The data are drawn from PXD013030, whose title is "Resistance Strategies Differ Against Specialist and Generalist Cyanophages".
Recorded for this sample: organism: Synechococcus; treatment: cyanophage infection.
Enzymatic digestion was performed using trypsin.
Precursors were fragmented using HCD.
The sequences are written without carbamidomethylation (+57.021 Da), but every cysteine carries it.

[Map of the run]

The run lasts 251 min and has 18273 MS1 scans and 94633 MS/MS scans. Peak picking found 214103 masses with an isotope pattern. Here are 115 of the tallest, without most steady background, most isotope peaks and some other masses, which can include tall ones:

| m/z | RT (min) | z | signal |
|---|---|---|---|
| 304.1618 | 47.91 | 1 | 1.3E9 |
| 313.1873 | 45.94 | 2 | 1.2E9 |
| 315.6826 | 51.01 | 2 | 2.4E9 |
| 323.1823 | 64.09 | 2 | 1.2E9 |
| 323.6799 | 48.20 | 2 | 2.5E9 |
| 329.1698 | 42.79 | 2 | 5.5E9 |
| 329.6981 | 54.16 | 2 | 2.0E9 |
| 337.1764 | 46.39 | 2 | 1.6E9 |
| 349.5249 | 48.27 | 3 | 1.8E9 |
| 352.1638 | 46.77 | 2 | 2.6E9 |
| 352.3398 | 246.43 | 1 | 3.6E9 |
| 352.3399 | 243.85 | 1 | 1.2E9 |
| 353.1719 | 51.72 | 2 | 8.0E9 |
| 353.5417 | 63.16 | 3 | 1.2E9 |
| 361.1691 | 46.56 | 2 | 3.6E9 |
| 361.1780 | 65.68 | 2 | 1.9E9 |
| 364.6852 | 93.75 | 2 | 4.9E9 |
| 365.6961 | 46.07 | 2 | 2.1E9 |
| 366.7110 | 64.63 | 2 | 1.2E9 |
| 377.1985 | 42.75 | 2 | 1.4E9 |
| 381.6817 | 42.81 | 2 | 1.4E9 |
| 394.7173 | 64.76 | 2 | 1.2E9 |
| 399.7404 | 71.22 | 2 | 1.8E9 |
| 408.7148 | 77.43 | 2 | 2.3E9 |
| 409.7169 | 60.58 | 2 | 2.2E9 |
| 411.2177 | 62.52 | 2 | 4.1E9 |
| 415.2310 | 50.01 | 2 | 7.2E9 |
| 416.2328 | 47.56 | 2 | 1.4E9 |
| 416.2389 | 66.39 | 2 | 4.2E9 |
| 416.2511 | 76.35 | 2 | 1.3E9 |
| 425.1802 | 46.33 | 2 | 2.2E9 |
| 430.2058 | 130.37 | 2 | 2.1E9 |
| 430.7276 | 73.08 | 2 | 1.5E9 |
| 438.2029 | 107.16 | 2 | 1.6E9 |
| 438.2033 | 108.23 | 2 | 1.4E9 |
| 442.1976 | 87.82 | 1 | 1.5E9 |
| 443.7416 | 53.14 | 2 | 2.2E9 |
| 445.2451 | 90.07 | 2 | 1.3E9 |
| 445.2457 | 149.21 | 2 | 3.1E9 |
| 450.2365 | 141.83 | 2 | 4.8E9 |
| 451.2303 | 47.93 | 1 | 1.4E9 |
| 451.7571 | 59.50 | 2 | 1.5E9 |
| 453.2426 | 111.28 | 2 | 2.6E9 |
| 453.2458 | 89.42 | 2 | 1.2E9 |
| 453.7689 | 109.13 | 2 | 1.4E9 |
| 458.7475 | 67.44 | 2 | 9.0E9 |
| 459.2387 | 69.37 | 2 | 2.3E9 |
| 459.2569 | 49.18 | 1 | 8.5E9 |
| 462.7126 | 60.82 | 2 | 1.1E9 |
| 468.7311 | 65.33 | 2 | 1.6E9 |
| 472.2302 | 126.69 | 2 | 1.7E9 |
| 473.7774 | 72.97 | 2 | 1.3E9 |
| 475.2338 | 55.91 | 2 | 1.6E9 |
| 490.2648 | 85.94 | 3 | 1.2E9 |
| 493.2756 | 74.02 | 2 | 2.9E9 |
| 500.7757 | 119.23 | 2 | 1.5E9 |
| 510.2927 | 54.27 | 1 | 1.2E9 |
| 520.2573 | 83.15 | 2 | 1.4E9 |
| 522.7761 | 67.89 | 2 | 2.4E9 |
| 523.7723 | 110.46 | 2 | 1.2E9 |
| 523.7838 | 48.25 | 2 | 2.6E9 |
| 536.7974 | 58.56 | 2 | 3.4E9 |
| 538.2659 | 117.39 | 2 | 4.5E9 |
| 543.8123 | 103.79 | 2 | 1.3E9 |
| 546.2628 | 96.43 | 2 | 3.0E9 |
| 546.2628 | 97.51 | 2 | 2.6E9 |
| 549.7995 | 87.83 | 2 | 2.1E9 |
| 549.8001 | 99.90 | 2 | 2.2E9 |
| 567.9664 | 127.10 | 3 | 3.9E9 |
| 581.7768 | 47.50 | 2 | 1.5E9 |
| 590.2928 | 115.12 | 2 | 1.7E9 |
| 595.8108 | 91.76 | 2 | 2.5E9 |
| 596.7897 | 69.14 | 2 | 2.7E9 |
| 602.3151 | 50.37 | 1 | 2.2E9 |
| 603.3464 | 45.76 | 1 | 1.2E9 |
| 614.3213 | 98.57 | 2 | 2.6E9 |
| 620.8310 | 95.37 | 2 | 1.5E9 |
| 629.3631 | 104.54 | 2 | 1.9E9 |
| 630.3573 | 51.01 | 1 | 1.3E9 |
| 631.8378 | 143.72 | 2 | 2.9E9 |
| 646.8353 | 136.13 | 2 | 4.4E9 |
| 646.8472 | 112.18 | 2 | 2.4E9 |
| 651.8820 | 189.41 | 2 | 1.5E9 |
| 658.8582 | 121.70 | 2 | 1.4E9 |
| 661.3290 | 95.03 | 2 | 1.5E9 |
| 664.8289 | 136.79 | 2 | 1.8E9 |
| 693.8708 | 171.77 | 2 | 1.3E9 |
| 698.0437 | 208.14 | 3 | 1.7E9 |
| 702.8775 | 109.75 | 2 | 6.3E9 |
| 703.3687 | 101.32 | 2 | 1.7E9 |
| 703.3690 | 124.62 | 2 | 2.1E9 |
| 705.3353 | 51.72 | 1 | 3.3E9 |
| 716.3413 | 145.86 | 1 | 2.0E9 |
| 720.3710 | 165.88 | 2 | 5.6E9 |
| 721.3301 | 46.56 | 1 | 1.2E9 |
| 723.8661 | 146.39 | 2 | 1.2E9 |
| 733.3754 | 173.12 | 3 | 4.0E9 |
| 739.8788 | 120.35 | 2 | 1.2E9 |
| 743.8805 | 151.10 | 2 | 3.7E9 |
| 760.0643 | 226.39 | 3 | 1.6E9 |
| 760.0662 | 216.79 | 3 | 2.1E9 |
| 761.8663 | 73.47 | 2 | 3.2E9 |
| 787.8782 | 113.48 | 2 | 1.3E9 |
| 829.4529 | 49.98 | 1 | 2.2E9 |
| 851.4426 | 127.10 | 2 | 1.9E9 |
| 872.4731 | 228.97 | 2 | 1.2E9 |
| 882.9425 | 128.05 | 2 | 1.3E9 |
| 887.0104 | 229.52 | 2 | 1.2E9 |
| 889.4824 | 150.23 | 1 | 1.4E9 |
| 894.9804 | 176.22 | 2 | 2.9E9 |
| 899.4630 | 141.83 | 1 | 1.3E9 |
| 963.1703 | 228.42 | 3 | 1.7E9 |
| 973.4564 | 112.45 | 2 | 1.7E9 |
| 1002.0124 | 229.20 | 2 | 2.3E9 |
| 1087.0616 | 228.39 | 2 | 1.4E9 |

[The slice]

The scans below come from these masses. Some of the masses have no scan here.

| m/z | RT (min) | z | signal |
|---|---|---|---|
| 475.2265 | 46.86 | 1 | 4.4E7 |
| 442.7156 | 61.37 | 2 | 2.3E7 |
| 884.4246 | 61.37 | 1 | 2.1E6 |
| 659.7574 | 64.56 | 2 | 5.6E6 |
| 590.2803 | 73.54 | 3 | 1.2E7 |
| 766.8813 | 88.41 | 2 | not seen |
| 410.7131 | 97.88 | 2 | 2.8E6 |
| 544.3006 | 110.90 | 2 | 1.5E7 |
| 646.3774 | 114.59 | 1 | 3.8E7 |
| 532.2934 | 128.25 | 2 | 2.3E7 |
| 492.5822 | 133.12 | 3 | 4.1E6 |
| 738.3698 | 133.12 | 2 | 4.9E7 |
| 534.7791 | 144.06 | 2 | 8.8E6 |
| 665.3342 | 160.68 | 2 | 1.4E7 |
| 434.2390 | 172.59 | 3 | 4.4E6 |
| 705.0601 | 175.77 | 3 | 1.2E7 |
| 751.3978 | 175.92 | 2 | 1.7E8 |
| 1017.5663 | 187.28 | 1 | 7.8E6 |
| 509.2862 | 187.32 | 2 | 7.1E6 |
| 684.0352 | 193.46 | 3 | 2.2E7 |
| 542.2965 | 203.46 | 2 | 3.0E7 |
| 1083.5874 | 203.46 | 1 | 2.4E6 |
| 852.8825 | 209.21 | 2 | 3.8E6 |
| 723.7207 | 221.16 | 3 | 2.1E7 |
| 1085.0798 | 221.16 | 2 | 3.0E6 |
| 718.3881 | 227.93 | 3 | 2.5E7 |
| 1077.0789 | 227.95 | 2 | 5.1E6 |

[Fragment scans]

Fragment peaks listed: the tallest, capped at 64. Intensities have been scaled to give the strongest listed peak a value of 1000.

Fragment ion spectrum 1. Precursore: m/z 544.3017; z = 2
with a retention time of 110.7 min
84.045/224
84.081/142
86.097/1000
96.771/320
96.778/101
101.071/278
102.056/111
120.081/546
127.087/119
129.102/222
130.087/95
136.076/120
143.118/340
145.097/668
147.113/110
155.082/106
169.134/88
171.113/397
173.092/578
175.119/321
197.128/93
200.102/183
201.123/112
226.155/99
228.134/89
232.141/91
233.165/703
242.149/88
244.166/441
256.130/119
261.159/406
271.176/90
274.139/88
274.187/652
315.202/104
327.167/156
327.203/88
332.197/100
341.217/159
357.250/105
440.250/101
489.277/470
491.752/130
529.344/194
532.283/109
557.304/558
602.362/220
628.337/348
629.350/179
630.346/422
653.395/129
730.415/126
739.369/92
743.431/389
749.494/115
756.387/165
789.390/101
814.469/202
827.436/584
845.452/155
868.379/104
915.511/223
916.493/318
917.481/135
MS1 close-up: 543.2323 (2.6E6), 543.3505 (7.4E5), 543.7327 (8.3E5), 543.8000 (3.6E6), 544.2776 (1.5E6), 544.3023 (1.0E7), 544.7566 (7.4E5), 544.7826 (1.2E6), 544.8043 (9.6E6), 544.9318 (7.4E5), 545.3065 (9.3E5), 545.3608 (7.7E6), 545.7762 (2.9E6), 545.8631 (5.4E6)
Labelled peaks:
84.045  Imm-Q-NH3
86.097  Imm-L/I
101.071  Imm-Q
143.118  a2
171.113  b2
175.119  y1
232.141  y2
242.149  b3
489.277  y5
602.362  y6
730.415  y7
827.436  y8-H2O
845.452  y8
916.493  y9
Match: VAADQLGSLGR at M+1
Assignment confidence: very strong
Other possibilities: n/a

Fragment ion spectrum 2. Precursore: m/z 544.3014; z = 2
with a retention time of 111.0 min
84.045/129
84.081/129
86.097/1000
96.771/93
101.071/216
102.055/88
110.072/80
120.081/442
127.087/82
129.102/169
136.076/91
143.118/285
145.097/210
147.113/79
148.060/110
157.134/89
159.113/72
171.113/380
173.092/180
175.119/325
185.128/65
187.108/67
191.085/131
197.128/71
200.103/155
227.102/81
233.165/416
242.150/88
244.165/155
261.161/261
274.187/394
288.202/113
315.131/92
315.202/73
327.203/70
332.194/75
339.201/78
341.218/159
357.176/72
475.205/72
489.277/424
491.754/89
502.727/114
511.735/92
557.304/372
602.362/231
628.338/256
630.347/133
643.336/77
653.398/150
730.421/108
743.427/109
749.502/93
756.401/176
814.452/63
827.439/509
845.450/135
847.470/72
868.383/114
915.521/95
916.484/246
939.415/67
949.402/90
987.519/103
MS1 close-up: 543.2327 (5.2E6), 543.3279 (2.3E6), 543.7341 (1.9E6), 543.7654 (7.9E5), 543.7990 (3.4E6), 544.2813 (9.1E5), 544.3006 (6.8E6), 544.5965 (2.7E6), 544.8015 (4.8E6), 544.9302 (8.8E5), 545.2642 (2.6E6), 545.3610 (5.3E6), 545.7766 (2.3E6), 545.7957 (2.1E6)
Labelled peaks:
84.045  Imm-Q-NH3
86.097  Imm-L/I
101.071  Imm-Q
143.118  a2
171.113  b2
175.119  y1
242.150  b3
315.131  ADQ internal
357.176  b4
489.277  y5
602.362  y6
730.421  y7
827.439  y8-H2O
845.450  y8
916.484  y9
987.519  y10
Match: VAADQLGSLGR at M+1
Assignment confidence: very strong
Other possibilities: n/a

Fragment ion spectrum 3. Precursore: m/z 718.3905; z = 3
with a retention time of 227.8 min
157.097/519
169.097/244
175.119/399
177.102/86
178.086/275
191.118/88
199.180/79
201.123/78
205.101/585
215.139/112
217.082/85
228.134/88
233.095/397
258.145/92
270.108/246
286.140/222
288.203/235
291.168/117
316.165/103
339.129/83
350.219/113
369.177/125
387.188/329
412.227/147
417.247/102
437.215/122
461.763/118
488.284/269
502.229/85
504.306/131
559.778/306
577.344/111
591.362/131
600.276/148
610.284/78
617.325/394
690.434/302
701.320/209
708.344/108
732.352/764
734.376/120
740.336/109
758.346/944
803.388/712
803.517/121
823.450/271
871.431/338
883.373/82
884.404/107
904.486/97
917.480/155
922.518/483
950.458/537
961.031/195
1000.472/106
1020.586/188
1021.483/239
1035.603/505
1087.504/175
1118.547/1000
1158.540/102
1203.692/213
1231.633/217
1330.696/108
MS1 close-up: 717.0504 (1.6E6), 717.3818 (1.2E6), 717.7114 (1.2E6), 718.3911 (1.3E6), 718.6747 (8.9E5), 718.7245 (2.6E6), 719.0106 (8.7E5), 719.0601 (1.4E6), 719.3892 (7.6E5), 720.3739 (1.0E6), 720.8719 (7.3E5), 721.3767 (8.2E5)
Labelled peaks:
169.097  PA internal
175.119  y1
205.101  a2
228.134  LN internal
233.095  b2
288.203  y2
316.165  PAF internal
350.219  LHV internal
412.227  b7++
417.247  y3
461.763  b8++
488.284  y4
502.229  PAFAD internal
559.778  y10++
617.325  y5
732.352  y6
734.376  y13++
803.388  y7
823.450  b7
904.486  y16++
922.518  b8
950.458  y8
961.031  y17++
1035.603  b9
1118.547  y10
1203.692  b11
1231.633  y11
1330.696  y12
Match: TMLNLLHVLPAFADEAELR
Assignment confidence: very strong
Other possibilities: n/a

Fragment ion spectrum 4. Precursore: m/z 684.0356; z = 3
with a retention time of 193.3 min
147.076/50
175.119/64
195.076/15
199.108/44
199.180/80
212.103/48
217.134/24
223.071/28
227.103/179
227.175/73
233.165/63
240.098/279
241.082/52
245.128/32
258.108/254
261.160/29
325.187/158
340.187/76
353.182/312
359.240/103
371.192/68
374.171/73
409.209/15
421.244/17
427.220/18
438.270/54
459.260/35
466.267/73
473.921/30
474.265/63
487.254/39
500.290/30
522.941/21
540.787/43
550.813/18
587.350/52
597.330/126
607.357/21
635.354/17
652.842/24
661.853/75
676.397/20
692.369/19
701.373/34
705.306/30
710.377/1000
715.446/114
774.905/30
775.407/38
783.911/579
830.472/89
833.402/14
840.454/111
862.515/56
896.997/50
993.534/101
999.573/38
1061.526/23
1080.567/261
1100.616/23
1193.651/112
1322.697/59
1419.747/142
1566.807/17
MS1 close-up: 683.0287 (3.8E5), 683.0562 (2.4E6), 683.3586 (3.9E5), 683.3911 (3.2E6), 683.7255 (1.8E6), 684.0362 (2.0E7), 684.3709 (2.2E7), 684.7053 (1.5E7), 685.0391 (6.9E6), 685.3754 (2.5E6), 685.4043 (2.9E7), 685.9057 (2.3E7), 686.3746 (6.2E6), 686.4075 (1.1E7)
Labelled peaks: none made
Match: no confident match

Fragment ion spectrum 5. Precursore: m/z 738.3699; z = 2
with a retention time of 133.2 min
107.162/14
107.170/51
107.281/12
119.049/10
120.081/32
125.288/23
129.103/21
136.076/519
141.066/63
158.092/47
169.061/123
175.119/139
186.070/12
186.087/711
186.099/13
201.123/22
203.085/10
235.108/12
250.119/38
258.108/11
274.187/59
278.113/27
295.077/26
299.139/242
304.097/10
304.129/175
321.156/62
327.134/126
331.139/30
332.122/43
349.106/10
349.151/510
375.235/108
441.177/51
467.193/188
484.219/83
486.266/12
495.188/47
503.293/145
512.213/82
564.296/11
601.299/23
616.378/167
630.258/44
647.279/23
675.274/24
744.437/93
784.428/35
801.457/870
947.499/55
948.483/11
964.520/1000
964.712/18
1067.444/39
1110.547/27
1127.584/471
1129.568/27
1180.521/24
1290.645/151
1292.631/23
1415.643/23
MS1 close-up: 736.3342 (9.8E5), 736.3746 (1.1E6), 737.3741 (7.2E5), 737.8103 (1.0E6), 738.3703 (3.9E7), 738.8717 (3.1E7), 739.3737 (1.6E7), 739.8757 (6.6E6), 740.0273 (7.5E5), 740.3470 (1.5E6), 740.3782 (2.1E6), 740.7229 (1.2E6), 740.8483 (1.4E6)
Labelled peaks:
136.076  Imm-Y
158.092  a2
169.061  b2-NH3
175.119  y1
186.087  b2
201.123  TV internal
250.119  NY-CO internal
274.187  y2
278.113  NY internal
299.139  YY-CO internal
321.156  a3
327.134  YY internal
331.139  b3-H2O
332.122  b3-NH3
349.151  b3
375.235  y3
441.177  NYY internal
484.219  a4
486.266  y4-NH3
495.188  b4-NH3
503.293  y4
512.213  b4
564.296  y9++
616.378  y5
647.279  a5
675.274  b5
744.437  y6
784.428  y7-NH3
801.457  y7
947.499  y8-NH3
964.520  y8
1110.547  y9-NH3
1127.584  y9
1290.645  y10
Match: ANYYYGQLQTVR
Assignment confidence: very strong
Other possibilities: n/a

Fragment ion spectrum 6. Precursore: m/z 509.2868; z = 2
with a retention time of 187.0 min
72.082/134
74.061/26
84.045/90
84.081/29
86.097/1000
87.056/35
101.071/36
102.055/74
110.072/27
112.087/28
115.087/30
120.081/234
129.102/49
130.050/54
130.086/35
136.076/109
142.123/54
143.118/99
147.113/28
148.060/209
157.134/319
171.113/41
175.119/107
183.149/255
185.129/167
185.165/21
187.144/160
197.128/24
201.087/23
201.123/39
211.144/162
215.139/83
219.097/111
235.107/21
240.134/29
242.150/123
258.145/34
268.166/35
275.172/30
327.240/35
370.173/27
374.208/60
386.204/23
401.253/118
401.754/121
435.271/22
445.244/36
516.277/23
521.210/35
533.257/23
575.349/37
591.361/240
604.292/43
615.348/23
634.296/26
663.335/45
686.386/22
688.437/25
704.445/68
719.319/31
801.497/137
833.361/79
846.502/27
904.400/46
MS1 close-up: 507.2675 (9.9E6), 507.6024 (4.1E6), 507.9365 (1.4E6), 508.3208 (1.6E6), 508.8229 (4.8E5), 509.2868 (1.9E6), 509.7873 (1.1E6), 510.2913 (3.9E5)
Labelled peaks:
84.045  Imm-E-H2O
86.097  Imm-L/I
102.055  Imm-E
130.050  y1-H2O
136.076  Imm-Y
148.060  y1
157.134  a2
185.129  b2
201.087  y2-H2O
219.097  y2
242.150  b3
268.166  GLP internal
374.208  PLY internal
445.244  PLYA internal
663.335  y6
Match: AIGLPLYAAE
Assignment confidence: very strong
Other possibilities: n/a

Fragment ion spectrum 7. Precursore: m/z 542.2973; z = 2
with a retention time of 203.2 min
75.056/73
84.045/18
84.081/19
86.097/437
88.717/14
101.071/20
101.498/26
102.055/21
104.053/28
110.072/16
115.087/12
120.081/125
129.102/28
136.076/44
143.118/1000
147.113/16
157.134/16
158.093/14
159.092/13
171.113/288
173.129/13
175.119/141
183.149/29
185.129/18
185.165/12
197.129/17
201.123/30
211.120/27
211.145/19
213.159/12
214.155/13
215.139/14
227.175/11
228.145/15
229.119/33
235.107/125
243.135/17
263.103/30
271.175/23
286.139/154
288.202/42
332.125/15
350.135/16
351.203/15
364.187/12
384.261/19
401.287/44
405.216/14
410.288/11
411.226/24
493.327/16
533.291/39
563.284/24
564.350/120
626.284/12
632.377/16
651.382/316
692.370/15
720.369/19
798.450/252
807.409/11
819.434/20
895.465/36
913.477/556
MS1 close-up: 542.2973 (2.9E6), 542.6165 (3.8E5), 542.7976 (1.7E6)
Labelled peaks:
86.097  Imm-L/I
120.081  Imm-F
136.076  Imm-Y
143.118  a2
158.093  y1-NH3
171.113  b2
175.119  y1
201.123  ID-CO internal
227.175  LL internal
229.119  ID internal
235.107  FS internal
263.103  DF internal
271.175  y2-NH3
286.139  b3
288.202  y2
332.125  DFS-H2O internal
350.135  DFS internal
364.187  SYL internal
384.261  y3-NH3
401.287  y3
533.291  precursor-H2O++
564.350  y4
651.382  y5
798.450  y6
895.465  y7-H2O
913.477  y7
Match: GIDFSYLLR
Assignment confidence: very strong
Other possibilities: n/a

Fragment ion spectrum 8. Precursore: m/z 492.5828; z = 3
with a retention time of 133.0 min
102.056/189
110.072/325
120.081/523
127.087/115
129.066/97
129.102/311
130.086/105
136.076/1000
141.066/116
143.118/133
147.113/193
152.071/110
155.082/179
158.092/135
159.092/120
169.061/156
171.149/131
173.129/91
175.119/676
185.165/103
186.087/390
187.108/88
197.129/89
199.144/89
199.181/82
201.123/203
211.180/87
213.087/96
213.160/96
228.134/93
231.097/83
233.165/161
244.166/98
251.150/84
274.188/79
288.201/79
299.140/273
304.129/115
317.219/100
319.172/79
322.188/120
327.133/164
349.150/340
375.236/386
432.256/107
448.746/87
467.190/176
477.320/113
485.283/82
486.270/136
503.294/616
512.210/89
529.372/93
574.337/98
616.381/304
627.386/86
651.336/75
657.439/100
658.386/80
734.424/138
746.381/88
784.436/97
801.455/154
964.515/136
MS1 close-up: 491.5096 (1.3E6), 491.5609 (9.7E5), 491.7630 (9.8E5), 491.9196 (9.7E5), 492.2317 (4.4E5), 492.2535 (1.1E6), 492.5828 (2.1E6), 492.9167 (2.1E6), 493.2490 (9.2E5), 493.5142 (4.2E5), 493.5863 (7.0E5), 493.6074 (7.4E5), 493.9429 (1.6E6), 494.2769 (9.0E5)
Same neutral mass as scan 5, at another charge and at about the same time. The peaks in common include that scan's b4, y1, y2, y3, y4, y5, y7 and y8.
Labelled peaks:
136.076  Imm-Y
158.092  a2
169.061  b2-NH3
173.129  TV-CO internal
175.119  y1
186.087  b2
201.123  TV internal
274.188  y2
299.140  YY-CO internal
327.133  YY internal
349.150  b3
375.236  y3
485.283  y4-H2O
486.270  y4-NH3
503.294  y4
512.210  b4
616.381  y5
784.436  y7-NH3
801.455  y7
964.515  y8
Match: ANYYYGQLQTVR
Assignment confidence: very strong
Other possibilities: n/a

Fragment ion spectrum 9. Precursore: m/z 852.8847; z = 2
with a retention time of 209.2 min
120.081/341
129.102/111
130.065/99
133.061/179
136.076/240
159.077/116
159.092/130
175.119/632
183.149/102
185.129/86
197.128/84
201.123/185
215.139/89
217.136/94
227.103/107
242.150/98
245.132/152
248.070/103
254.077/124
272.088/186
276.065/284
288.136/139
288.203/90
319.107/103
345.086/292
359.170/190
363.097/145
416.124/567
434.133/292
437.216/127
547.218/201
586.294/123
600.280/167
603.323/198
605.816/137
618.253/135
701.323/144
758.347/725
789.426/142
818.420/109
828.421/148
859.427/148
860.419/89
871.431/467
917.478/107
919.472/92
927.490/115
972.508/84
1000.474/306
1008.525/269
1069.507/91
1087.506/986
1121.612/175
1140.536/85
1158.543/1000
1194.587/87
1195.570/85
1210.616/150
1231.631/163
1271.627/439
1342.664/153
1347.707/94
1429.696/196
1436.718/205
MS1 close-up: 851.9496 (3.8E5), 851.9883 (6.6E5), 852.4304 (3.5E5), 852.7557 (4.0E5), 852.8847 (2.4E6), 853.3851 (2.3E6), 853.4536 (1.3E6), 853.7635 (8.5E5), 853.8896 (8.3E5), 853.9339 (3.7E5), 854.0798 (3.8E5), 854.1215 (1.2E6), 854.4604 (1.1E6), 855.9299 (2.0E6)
Labelled peaks:
120.081  Imm-F
136.076  Imm-Y
159.077  SA internal
175.119  y1
185.129  AL internal
248.070  a2
276.065  b2
319.107  CSA internal
345.086  b3-H2O
363.097  b3
416.124  b4-H2O
434.133  b4
437.216  y3
547.218  b5
600.280  y4
618.253  b6
701.323  y5
758.347  y6
871.431  y7
1000.474  y8
1087.506  y9
1140.536  y10-H2O
1158.543  y10
1271.627  y11
1342.664  y12
1429.696  y13
Match: DCSALASEIGTYFDR
Assignment confidence: very strong
Other possibilities: n/a

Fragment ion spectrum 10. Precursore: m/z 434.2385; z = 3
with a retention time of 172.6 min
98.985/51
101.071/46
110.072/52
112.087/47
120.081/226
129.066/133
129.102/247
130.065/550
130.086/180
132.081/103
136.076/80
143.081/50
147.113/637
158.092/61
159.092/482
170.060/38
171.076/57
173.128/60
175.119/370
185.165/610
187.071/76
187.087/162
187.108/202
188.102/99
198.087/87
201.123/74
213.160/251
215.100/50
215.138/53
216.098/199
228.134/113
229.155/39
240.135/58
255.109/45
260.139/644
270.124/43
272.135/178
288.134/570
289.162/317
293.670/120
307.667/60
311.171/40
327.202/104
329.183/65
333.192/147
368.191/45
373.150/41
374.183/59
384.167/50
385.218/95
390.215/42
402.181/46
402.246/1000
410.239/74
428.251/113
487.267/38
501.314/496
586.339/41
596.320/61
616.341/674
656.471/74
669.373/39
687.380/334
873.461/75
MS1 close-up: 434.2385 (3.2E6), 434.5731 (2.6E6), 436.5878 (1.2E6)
Labelled peaks:
112.087  Imm-R-NH3
158.092  y1-NH3
159.092  Imm-W
175.119  y1
185.165  a2
187.071  AD internal
188.102  NT-CO internal
198.087  NT-H2O internal
213.160  b2
216.098  NT internal
228.134  LN internal
260.139  TW-CO internal
270.124  TW-H2O internal
272.135  y2-NH3
288.134  TW internal
289.162  y2
311.171  LNT-H2O internal
327.202  b3
329.183  LNT internal
373.150  WAD internal
385.218  y3-NH3
402.246  y3
410.239  b4-H2O
428.251  b4
501.314  y4
596.320  b5-H2O
616.341  y5
669.373  y6-H2O
687.380  y6
873.461  y7
Match: VLNTWADVLNR
Assignment confidence: weak
Other possibilities: VINTWADVLNR, weak
These differ only by I and L, which have the same mass.

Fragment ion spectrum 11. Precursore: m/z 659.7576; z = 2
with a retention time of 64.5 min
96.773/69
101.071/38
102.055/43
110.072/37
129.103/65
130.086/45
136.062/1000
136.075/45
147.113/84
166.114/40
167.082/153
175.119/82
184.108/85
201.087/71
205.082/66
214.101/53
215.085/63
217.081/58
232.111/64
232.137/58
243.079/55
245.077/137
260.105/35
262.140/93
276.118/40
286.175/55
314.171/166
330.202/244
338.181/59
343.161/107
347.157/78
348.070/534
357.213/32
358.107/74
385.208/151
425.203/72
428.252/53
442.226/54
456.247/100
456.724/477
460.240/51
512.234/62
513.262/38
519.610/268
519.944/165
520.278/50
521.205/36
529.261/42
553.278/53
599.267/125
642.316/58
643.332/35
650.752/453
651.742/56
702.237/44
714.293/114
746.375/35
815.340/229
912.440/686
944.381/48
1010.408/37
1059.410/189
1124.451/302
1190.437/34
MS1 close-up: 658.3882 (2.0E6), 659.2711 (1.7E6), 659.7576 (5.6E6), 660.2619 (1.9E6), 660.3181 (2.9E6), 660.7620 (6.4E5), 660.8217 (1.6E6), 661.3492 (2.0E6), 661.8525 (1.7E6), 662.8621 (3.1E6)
Labelled peaks:
101.071  a1
102.055  Imm-E
129.103  y1-H2O
130.086  y1-NH3
136.075  Imm-Y
147.113  y1
232.111  a2
243.079  b2-NH3
260.105  b2
262.140  y2
358.107  b3-NH3
425.203  y3
512.234  y4
521.205  y9-H2O++
599.267  y5
650.752  precursor-H2O++
702.237  b6-H2O
714.293  y6
815.340  y7
944.381  y8
1059.410  y9
Match: QMDETDSSYDK
Assignment confidence: very strong
Other possibilities: n/a

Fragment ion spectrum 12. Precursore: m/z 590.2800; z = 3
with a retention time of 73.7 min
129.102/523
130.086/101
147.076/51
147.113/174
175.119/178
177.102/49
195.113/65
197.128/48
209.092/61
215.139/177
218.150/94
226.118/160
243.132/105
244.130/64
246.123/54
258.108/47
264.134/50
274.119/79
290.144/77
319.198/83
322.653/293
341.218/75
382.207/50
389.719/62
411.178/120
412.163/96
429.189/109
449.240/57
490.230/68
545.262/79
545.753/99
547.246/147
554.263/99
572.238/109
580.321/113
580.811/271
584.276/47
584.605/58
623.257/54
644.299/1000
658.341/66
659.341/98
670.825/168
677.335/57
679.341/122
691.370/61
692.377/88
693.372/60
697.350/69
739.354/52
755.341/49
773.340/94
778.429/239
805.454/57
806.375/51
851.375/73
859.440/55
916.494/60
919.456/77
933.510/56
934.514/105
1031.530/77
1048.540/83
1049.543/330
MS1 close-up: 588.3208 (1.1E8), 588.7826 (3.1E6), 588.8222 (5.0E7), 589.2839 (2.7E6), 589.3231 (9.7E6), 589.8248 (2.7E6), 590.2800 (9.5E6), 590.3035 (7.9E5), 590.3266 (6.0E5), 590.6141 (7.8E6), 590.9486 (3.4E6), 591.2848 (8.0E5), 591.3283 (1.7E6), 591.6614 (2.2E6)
Labelled peaks: none made
Match: no confident match

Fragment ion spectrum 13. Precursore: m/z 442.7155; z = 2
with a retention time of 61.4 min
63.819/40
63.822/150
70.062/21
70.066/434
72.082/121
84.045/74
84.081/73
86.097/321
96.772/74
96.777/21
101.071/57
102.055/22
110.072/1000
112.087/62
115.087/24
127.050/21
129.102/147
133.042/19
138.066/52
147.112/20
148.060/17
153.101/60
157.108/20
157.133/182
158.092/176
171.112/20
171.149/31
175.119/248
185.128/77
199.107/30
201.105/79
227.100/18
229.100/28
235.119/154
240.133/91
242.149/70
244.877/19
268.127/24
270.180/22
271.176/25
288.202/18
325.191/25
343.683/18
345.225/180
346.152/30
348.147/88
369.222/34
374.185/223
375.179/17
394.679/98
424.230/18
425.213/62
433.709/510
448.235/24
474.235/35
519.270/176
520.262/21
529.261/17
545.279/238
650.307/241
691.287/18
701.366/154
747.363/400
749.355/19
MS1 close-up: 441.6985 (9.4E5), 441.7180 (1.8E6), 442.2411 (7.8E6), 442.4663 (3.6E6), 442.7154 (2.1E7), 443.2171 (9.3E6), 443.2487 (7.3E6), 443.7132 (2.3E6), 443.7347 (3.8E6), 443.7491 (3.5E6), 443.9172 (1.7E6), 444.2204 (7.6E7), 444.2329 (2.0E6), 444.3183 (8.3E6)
Labelled peaks:
70.066  Imm-P
86.097  Imm-L/I
110.072  Imm-H
112.087  Imm-R-NH3
133.042  Imm-C(cam)
157.108  y1-H2O
158.092  y1-NH3
175.119  y1
201.105  PM-CO internal
229.100  PM internal
235.119  b2
271.176  y2-NH3
288.202  y2
348.147  b3-H2O
374.185  y6++
433.709  precursor-H2O++
448.235  y3
519.270  y4
650.307  y5
747.363  y6
Match: HPMACLR
Assignment confidence: very strong
Other possibilities: n/a

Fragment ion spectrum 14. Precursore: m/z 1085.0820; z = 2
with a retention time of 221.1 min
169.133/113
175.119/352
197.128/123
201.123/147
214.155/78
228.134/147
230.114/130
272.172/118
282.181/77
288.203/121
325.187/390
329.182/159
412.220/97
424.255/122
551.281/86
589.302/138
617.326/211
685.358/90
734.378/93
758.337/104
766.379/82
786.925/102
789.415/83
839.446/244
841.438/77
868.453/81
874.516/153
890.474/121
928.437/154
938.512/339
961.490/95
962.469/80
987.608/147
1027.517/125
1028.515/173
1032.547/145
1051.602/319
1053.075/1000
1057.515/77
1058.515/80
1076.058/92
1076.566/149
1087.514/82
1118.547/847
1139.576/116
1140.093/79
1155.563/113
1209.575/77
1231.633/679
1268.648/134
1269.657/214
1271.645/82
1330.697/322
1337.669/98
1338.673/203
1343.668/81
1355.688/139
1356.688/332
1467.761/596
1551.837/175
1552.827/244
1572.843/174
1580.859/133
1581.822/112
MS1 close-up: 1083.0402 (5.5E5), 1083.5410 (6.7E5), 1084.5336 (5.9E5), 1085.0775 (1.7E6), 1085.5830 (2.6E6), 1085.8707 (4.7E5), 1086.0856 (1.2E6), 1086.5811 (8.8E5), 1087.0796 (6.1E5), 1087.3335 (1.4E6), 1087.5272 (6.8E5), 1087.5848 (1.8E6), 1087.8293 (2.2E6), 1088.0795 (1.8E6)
Compared with scan 3, the neutral mass is about 16.00 Da heavier. Recurring here: that scan's y1, y2, y5, y10, y11, y12 and y13++. Moved by the same mass: that scan's b7 to 839.446, b8 to 938.512, b9 to 1051.602.
Labelled peaks:
175.119  y1
228.134  LN internal
282.181  LPA internal
288.203  y2
412.220  b4-CH4SO
589.302  b5
617.326  y5
685.358  b6-NH3
734.378  y13++
839.446  b7
841.438  b15++
868.453  b16-NH3++
874.516  b8-CH4SO
938.512  b8
1051.602  b9
1053.075  precursor-CH4SO++
1076.058  precursor-H2O++
1076.566  precursor-NH3++
1118.547  y10
1231.633  y11
1330.697  y12
1467.761  y13
1552.827  b14
1580.859  y14
Match: TM[Oxidation]LNLLHVLPAFADEAELR
Assignment confidence: strong
Other possibilities: n/a

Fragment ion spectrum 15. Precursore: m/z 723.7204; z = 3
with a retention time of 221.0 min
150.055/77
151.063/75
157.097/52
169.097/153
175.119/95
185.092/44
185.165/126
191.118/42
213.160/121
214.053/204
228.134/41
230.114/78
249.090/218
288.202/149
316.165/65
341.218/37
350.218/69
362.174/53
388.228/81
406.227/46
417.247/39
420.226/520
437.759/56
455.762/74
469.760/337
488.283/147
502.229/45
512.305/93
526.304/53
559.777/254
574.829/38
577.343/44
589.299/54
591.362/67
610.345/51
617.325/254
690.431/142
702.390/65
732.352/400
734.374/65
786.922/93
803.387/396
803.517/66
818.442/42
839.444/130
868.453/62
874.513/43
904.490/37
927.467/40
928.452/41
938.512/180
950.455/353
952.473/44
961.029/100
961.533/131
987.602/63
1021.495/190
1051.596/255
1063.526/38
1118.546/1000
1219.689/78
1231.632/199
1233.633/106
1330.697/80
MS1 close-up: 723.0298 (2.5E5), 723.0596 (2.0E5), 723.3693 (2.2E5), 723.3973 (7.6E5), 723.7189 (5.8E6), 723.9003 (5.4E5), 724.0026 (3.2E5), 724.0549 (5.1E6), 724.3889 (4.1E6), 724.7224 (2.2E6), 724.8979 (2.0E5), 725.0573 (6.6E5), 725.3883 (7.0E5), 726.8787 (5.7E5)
The same neutral mass as scan 14, in a different charge state and at about the same time. Shared peaks include scan 14's b8, b9, y1, y2, y5, y10, y11 and y12.
Labelled peaks:
169.097  PA internal
175.119  y1
185.092  b2-CH4SO
185.165  VL-CO internal
213.160  VL internal
228.134  LN internal
249.090  b2
288.202  y2
316.165  PAF internal
341.218  LNL internal
350.218  LHV internal
362.174  b3
417.247  y3
420.226  b7++
469.760  b8++
488.283  y4
502.229  PAFAD internal
526.304  b9++
559.777  y10++
574.829  b10++
589.299  b5
610.345  b11++
617.325  y5
702.390  b6
732.352  y6
803.387  y7
839.444  b7
874.513  b8-CH4SO
904.490  y16++
938.512  b8
950.455  y8
961.029  y17++
961.533  y17++ M+1
987.602  b9-CH4SO
1021.495  y9
1051.596  b9
1118.546  y10
1219.689  b11
1231.632  y11
1330.697  y12
Match: TM[Oxidation]LNLLHVLPAFADEAELR
Assignment confidence: very strong
Other possibilities: n/a

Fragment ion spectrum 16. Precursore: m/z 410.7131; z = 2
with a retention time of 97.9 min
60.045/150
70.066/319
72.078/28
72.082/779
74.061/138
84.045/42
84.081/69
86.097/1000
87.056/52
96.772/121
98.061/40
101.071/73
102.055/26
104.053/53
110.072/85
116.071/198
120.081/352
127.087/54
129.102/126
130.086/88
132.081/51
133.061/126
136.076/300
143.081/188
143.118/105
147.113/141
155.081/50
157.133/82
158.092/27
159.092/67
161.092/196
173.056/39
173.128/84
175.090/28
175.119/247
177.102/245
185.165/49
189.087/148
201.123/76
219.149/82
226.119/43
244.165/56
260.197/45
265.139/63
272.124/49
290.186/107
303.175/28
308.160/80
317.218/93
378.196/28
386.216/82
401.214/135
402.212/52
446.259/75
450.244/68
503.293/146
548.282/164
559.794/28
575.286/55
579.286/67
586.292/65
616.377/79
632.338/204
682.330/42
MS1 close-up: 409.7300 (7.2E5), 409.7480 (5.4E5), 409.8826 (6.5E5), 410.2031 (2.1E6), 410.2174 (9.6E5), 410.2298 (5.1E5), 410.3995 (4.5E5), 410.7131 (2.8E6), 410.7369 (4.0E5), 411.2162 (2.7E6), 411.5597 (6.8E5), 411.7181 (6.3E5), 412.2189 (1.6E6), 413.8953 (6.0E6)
Labelled peaks:
60.045  a1
74.061  Imm-T
84.045  Imm-E-H2O
84.081  Imm-K-NH3
86.097  Imm-L/I
102.055  Imm-E
129.102  y1-H2O
130.086  y1-NH3
147.113  y1
159.092  Imm-W
161.092  a2
189.087  b2
260.197  y2
308.160  y5-NH3++
317.218  y3
446.259  y4
632.338  y5
Match: STWEGIK
Assignment confidence: strong
Other possibilities: n/a

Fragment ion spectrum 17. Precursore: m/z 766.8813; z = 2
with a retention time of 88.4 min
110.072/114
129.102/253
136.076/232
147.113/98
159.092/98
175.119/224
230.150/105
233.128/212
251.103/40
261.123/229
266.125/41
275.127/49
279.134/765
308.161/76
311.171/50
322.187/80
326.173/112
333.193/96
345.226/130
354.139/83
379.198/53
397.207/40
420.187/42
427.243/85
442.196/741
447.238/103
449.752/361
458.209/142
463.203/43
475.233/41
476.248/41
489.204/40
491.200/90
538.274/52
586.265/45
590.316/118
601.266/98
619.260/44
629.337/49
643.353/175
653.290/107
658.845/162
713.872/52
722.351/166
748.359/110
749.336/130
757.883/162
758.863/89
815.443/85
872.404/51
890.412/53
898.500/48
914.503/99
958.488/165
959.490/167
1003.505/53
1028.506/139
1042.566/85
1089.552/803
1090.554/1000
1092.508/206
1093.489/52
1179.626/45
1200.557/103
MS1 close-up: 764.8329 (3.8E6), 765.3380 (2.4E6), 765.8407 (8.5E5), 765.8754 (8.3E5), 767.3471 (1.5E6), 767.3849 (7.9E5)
Labelled peaks:
110.072  Imm-H
129.102  y1-H2O
147.113  y1
159.092  Imm-W
333.193  y2
354.139  b3
447.238  y3
463.203  a4
491.200  b4
590.316  y10++
619.260  b5
643.353  y5
658.845  y11++
757.883  precursor-H2O++
815.443  y7
872.404  b8-H2O
890.412  b8
914.503  y8
1042.566  y9
1179.626  y10
1200.557  b11
Match: TDHHQVATPVNWK
Assignment confidence: very strong
Other possibilities: n/a

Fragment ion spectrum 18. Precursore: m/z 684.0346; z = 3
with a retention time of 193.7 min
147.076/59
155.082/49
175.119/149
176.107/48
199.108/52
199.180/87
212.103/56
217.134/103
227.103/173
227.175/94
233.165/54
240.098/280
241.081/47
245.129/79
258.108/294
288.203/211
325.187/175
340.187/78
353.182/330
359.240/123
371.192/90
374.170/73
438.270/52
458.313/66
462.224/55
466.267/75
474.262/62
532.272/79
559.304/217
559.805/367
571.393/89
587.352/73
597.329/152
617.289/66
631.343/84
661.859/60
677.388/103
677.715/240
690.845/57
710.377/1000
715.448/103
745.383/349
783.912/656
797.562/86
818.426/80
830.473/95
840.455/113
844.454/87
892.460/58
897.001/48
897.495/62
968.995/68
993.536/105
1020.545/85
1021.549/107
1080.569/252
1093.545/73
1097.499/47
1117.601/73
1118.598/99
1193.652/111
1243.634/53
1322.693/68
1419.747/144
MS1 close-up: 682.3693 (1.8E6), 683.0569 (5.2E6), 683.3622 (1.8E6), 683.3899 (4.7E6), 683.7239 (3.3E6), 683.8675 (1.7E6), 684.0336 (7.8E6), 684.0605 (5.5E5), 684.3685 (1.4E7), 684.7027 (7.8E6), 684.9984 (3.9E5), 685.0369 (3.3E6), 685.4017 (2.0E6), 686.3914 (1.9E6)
Labelled peaks: none made
Match: unidentified

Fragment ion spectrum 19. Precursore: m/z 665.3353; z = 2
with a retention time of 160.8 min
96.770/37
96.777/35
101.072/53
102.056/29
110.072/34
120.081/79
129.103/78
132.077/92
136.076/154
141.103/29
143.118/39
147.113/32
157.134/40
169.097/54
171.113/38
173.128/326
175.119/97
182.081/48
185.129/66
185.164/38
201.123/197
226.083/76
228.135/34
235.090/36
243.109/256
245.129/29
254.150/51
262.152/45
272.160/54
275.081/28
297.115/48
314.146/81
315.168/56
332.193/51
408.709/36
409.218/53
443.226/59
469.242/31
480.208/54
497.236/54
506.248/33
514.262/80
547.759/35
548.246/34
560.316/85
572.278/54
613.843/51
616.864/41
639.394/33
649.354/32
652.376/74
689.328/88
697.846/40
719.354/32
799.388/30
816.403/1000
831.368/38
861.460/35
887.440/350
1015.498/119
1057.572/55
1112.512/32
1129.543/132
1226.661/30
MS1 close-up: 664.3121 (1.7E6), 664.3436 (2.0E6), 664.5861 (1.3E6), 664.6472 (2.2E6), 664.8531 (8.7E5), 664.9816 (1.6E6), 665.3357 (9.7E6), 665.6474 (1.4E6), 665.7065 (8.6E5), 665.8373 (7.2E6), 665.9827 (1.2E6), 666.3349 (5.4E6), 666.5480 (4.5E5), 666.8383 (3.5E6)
Labelled peaks:
101.072  Imm-Q
120.081  Imm-F
136.076  Imm-Y
141.103  AP-CO internal
169.097  AP internal
173.128  a2
175.119  y1
201.123  b2
228.135  LN internal
243.109  NQ internal
245.129  y2-NH3
262.152  y2
314.146  NQA internal
315.168  b3
408.709  y6++
409.218  y3
443.226  b4
497.236  b5-NH3
514.262  b5
572.278  y4
719.354  y5
799.388  y6-NH3
816.403  y6
887.440  y7
1015.498  y8
1112.512  y9-NH3
1129.543  y9
Match: SLNQAPFYFSR
Assignment confidence: very strong
Other possibilities: n/a

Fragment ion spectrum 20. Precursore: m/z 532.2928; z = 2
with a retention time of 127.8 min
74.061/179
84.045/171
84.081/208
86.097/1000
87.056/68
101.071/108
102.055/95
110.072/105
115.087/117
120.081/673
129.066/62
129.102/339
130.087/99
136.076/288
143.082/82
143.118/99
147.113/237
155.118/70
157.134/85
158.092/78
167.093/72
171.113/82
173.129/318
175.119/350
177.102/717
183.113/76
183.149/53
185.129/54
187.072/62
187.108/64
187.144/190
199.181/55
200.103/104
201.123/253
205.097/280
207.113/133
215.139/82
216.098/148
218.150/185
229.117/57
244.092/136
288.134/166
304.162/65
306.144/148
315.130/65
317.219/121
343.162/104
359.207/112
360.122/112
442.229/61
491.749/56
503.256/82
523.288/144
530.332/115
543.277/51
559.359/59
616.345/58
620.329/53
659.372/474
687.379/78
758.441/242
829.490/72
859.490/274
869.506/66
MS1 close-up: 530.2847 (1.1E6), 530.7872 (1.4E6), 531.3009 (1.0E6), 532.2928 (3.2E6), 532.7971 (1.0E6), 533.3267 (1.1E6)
Labelled peaks:
74.061  Imm-T
84.045  Imm-E-H2O
84.081  Imm-K-NH3
87.056  Imm-N
102.055  Imm-E
120.081  Imm-F
129.102  y1-H2O
130.087  y1-NH3
147.113  y1
177.102  a2
201.123  y2-NH3
205.097  b2
218.150  y2
288.134  b3-H2O
306.144  b3
317.219  y3
343.162  VEN internal
442.229  VENV internal
523.288  precursor-H2O++
530.332  y5
659.372  y6
758.441  y7
859.490  y8
Match: GFTVENVVAK
Assignment confidence: very strong
Other possibilities: n/a

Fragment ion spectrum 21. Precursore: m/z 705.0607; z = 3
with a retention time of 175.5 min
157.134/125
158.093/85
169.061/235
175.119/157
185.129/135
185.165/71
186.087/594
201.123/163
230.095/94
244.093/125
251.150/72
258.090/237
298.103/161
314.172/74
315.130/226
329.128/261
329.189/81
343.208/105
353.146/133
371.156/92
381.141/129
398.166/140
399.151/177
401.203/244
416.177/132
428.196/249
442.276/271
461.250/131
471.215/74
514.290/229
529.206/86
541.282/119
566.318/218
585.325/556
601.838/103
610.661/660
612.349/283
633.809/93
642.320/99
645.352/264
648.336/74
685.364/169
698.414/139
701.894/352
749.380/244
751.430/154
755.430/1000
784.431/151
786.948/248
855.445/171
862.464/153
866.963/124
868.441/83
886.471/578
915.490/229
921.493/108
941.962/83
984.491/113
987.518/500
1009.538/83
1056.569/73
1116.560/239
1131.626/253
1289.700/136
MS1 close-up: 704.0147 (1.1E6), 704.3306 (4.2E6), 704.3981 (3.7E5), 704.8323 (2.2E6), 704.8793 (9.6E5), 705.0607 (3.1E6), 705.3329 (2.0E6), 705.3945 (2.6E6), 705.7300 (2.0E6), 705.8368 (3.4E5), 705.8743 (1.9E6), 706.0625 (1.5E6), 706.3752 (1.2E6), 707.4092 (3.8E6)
Labelled peaks:
158.093  y1-NH3
175.119  y1
329.128  PCA internal
343.208  y3
428.196  GLPC internal
442.276  y4
461.250  y8++
541.282  b5
566.318  y10++
601.838  y11++
610.661  y17+++
645.352  y12++
685.364  y6
701.894  y13++
751.430  y14++
784.431  y7
786.948  y15++
866.963  y16++
915.490  y17++
921.493  y8
1131.626  y10
1289.700  y12
Match: LGLPCAVISAPLHVQDVPAR
Assignment confidence: very strong
Other possibilities: n/a

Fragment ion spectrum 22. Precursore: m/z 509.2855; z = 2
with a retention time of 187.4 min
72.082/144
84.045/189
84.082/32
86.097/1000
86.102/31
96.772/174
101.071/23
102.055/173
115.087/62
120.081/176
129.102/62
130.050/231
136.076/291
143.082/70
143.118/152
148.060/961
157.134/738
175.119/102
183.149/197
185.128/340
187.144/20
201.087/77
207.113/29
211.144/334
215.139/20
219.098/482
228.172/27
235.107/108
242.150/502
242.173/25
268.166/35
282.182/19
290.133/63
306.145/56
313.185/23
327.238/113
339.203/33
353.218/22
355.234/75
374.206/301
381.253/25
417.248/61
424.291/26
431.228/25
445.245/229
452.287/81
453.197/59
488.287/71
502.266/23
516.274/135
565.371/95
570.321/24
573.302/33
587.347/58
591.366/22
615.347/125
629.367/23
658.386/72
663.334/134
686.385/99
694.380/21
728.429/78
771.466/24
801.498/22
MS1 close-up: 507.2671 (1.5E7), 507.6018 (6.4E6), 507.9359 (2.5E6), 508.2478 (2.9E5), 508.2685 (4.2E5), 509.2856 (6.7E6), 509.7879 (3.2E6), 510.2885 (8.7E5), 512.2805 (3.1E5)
Same precursor as scan 6 and at about the same time. The peaks in common include scan 6's b2, b3, y1, y2 and y6.
Labelled peaks:
84.045  Imm-E-H2O
86.097  Imm-L/I
102.055  Imm-E
115.087  AA-CO internal
130.050  y1-H2O
136.076  Imm-Y
143.082  AA internal
148.060  y1
157.134  a2
183.149  LP-CO internal
185.128  b2
201.087  y2-H2O
207.113  YA-CO internal
211.144  LP internal
219.098  y2
235.107  YA internal
242.150  b3
268.166  GLP internal
290.133  y3
306.145  YAA internal
327.238  a4
355.234  b4
374.206  PLY internal
424.291  a5
445.245  PLYA internal
452.287  b5
453.197  y4
565.371  b6
663.334  y6
728.429  b7
Match: AIGLPLYAAE
Assignment confidence: very strong
Other possibilities: n/a

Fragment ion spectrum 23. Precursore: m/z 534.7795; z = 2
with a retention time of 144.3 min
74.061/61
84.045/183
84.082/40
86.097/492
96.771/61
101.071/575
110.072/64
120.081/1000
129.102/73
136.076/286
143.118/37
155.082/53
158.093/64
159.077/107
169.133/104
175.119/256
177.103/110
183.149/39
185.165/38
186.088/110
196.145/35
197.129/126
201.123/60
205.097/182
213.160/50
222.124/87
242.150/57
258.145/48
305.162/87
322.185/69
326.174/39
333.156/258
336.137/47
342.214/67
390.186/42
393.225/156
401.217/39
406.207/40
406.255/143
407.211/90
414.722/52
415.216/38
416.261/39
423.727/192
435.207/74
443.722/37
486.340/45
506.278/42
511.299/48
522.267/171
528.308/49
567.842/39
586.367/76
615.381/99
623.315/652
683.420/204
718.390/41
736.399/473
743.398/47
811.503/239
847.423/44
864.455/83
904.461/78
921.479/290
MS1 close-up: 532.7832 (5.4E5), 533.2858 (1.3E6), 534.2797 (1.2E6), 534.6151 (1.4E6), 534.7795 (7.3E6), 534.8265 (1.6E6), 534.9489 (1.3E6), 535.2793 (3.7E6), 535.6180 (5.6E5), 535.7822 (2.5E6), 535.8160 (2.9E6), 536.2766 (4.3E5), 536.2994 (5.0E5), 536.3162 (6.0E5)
Labelled peaks:
74.061  Imm-T
84.045  Imm-E-H2O
86.097  Imm-L/I
101.071  Imm-Q
120.081  Imm-F
158.093  y1-NH3
175.119  y1
177.103  a2
186.088  GQ internal
205.097  b2
242.150  QL internal
305.162  a3
322.185  y2
333.156  b3
393.225  y3
415.216  LTEA internal
423.727  y7-H2O++
522.267  y4
623.315  y5
718.390  y6-H2O
736.399  y6
847.423  y7-NH3
864.455  y7
921.479  y8
Match: FGQLTEAFR
Assignment confidence: very strong
Other possibilities: n/a

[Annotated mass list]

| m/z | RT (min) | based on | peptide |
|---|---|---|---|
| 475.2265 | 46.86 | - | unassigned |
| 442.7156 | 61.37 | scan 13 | HPMACLR |
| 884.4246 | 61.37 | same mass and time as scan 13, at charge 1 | HPMACLR |
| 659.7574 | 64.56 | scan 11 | QMDETDSSYDK |
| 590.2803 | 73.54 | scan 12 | unassigned |
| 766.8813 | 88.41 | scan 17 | TDHHQVATPVNWK |
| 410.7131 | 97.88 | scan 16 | STWEGIK |
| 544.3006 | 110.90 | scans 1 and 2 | VAADQLGSLGR at M+1 |
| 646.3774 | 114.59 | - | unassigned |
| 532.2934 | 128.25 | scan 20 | GFTVENVVAK |
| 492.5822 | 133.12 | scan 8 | ANYYYGQLQTVR |
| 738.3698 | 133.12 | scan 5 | ANYYYGQLQTVR |
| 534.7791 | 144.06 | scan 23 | FGQLTEAFR |
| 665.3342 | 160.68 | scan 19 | SLNQAPFYFSR |
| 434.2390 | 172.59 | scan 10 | VLNTWADVLNR (I or L uncertain) |
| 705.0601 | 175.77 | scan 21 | LGLPCAVISAPLHVQDVPAR |
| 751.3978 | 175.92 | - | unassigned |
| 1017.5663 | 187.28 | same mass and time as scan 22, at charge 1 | AIGLPLYAAE |
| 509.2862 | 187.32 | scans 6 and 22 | AIGLPLYAAE |
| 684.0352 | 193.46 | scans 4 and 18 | unassigned |
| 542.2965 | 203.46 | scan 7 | GIDFSYLLR |
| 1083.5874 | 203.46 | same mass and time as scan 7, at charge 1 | GIDFSYLLR |
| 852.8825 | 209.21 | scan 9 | DCSALASEIGTYFDR |
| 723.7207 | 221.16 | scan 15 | TM[Oxidation]LNLLHVLPAFADEAELR |
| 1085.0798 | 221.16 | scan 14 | TM[Oxidation]LNLLHVLPAFADEAELR |
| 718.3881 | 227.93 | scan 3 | TMLNLLHVLPAFADEAELR |
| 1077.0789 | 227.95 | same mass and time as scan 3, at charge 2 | TMLNLLHVLPAFADEAELR |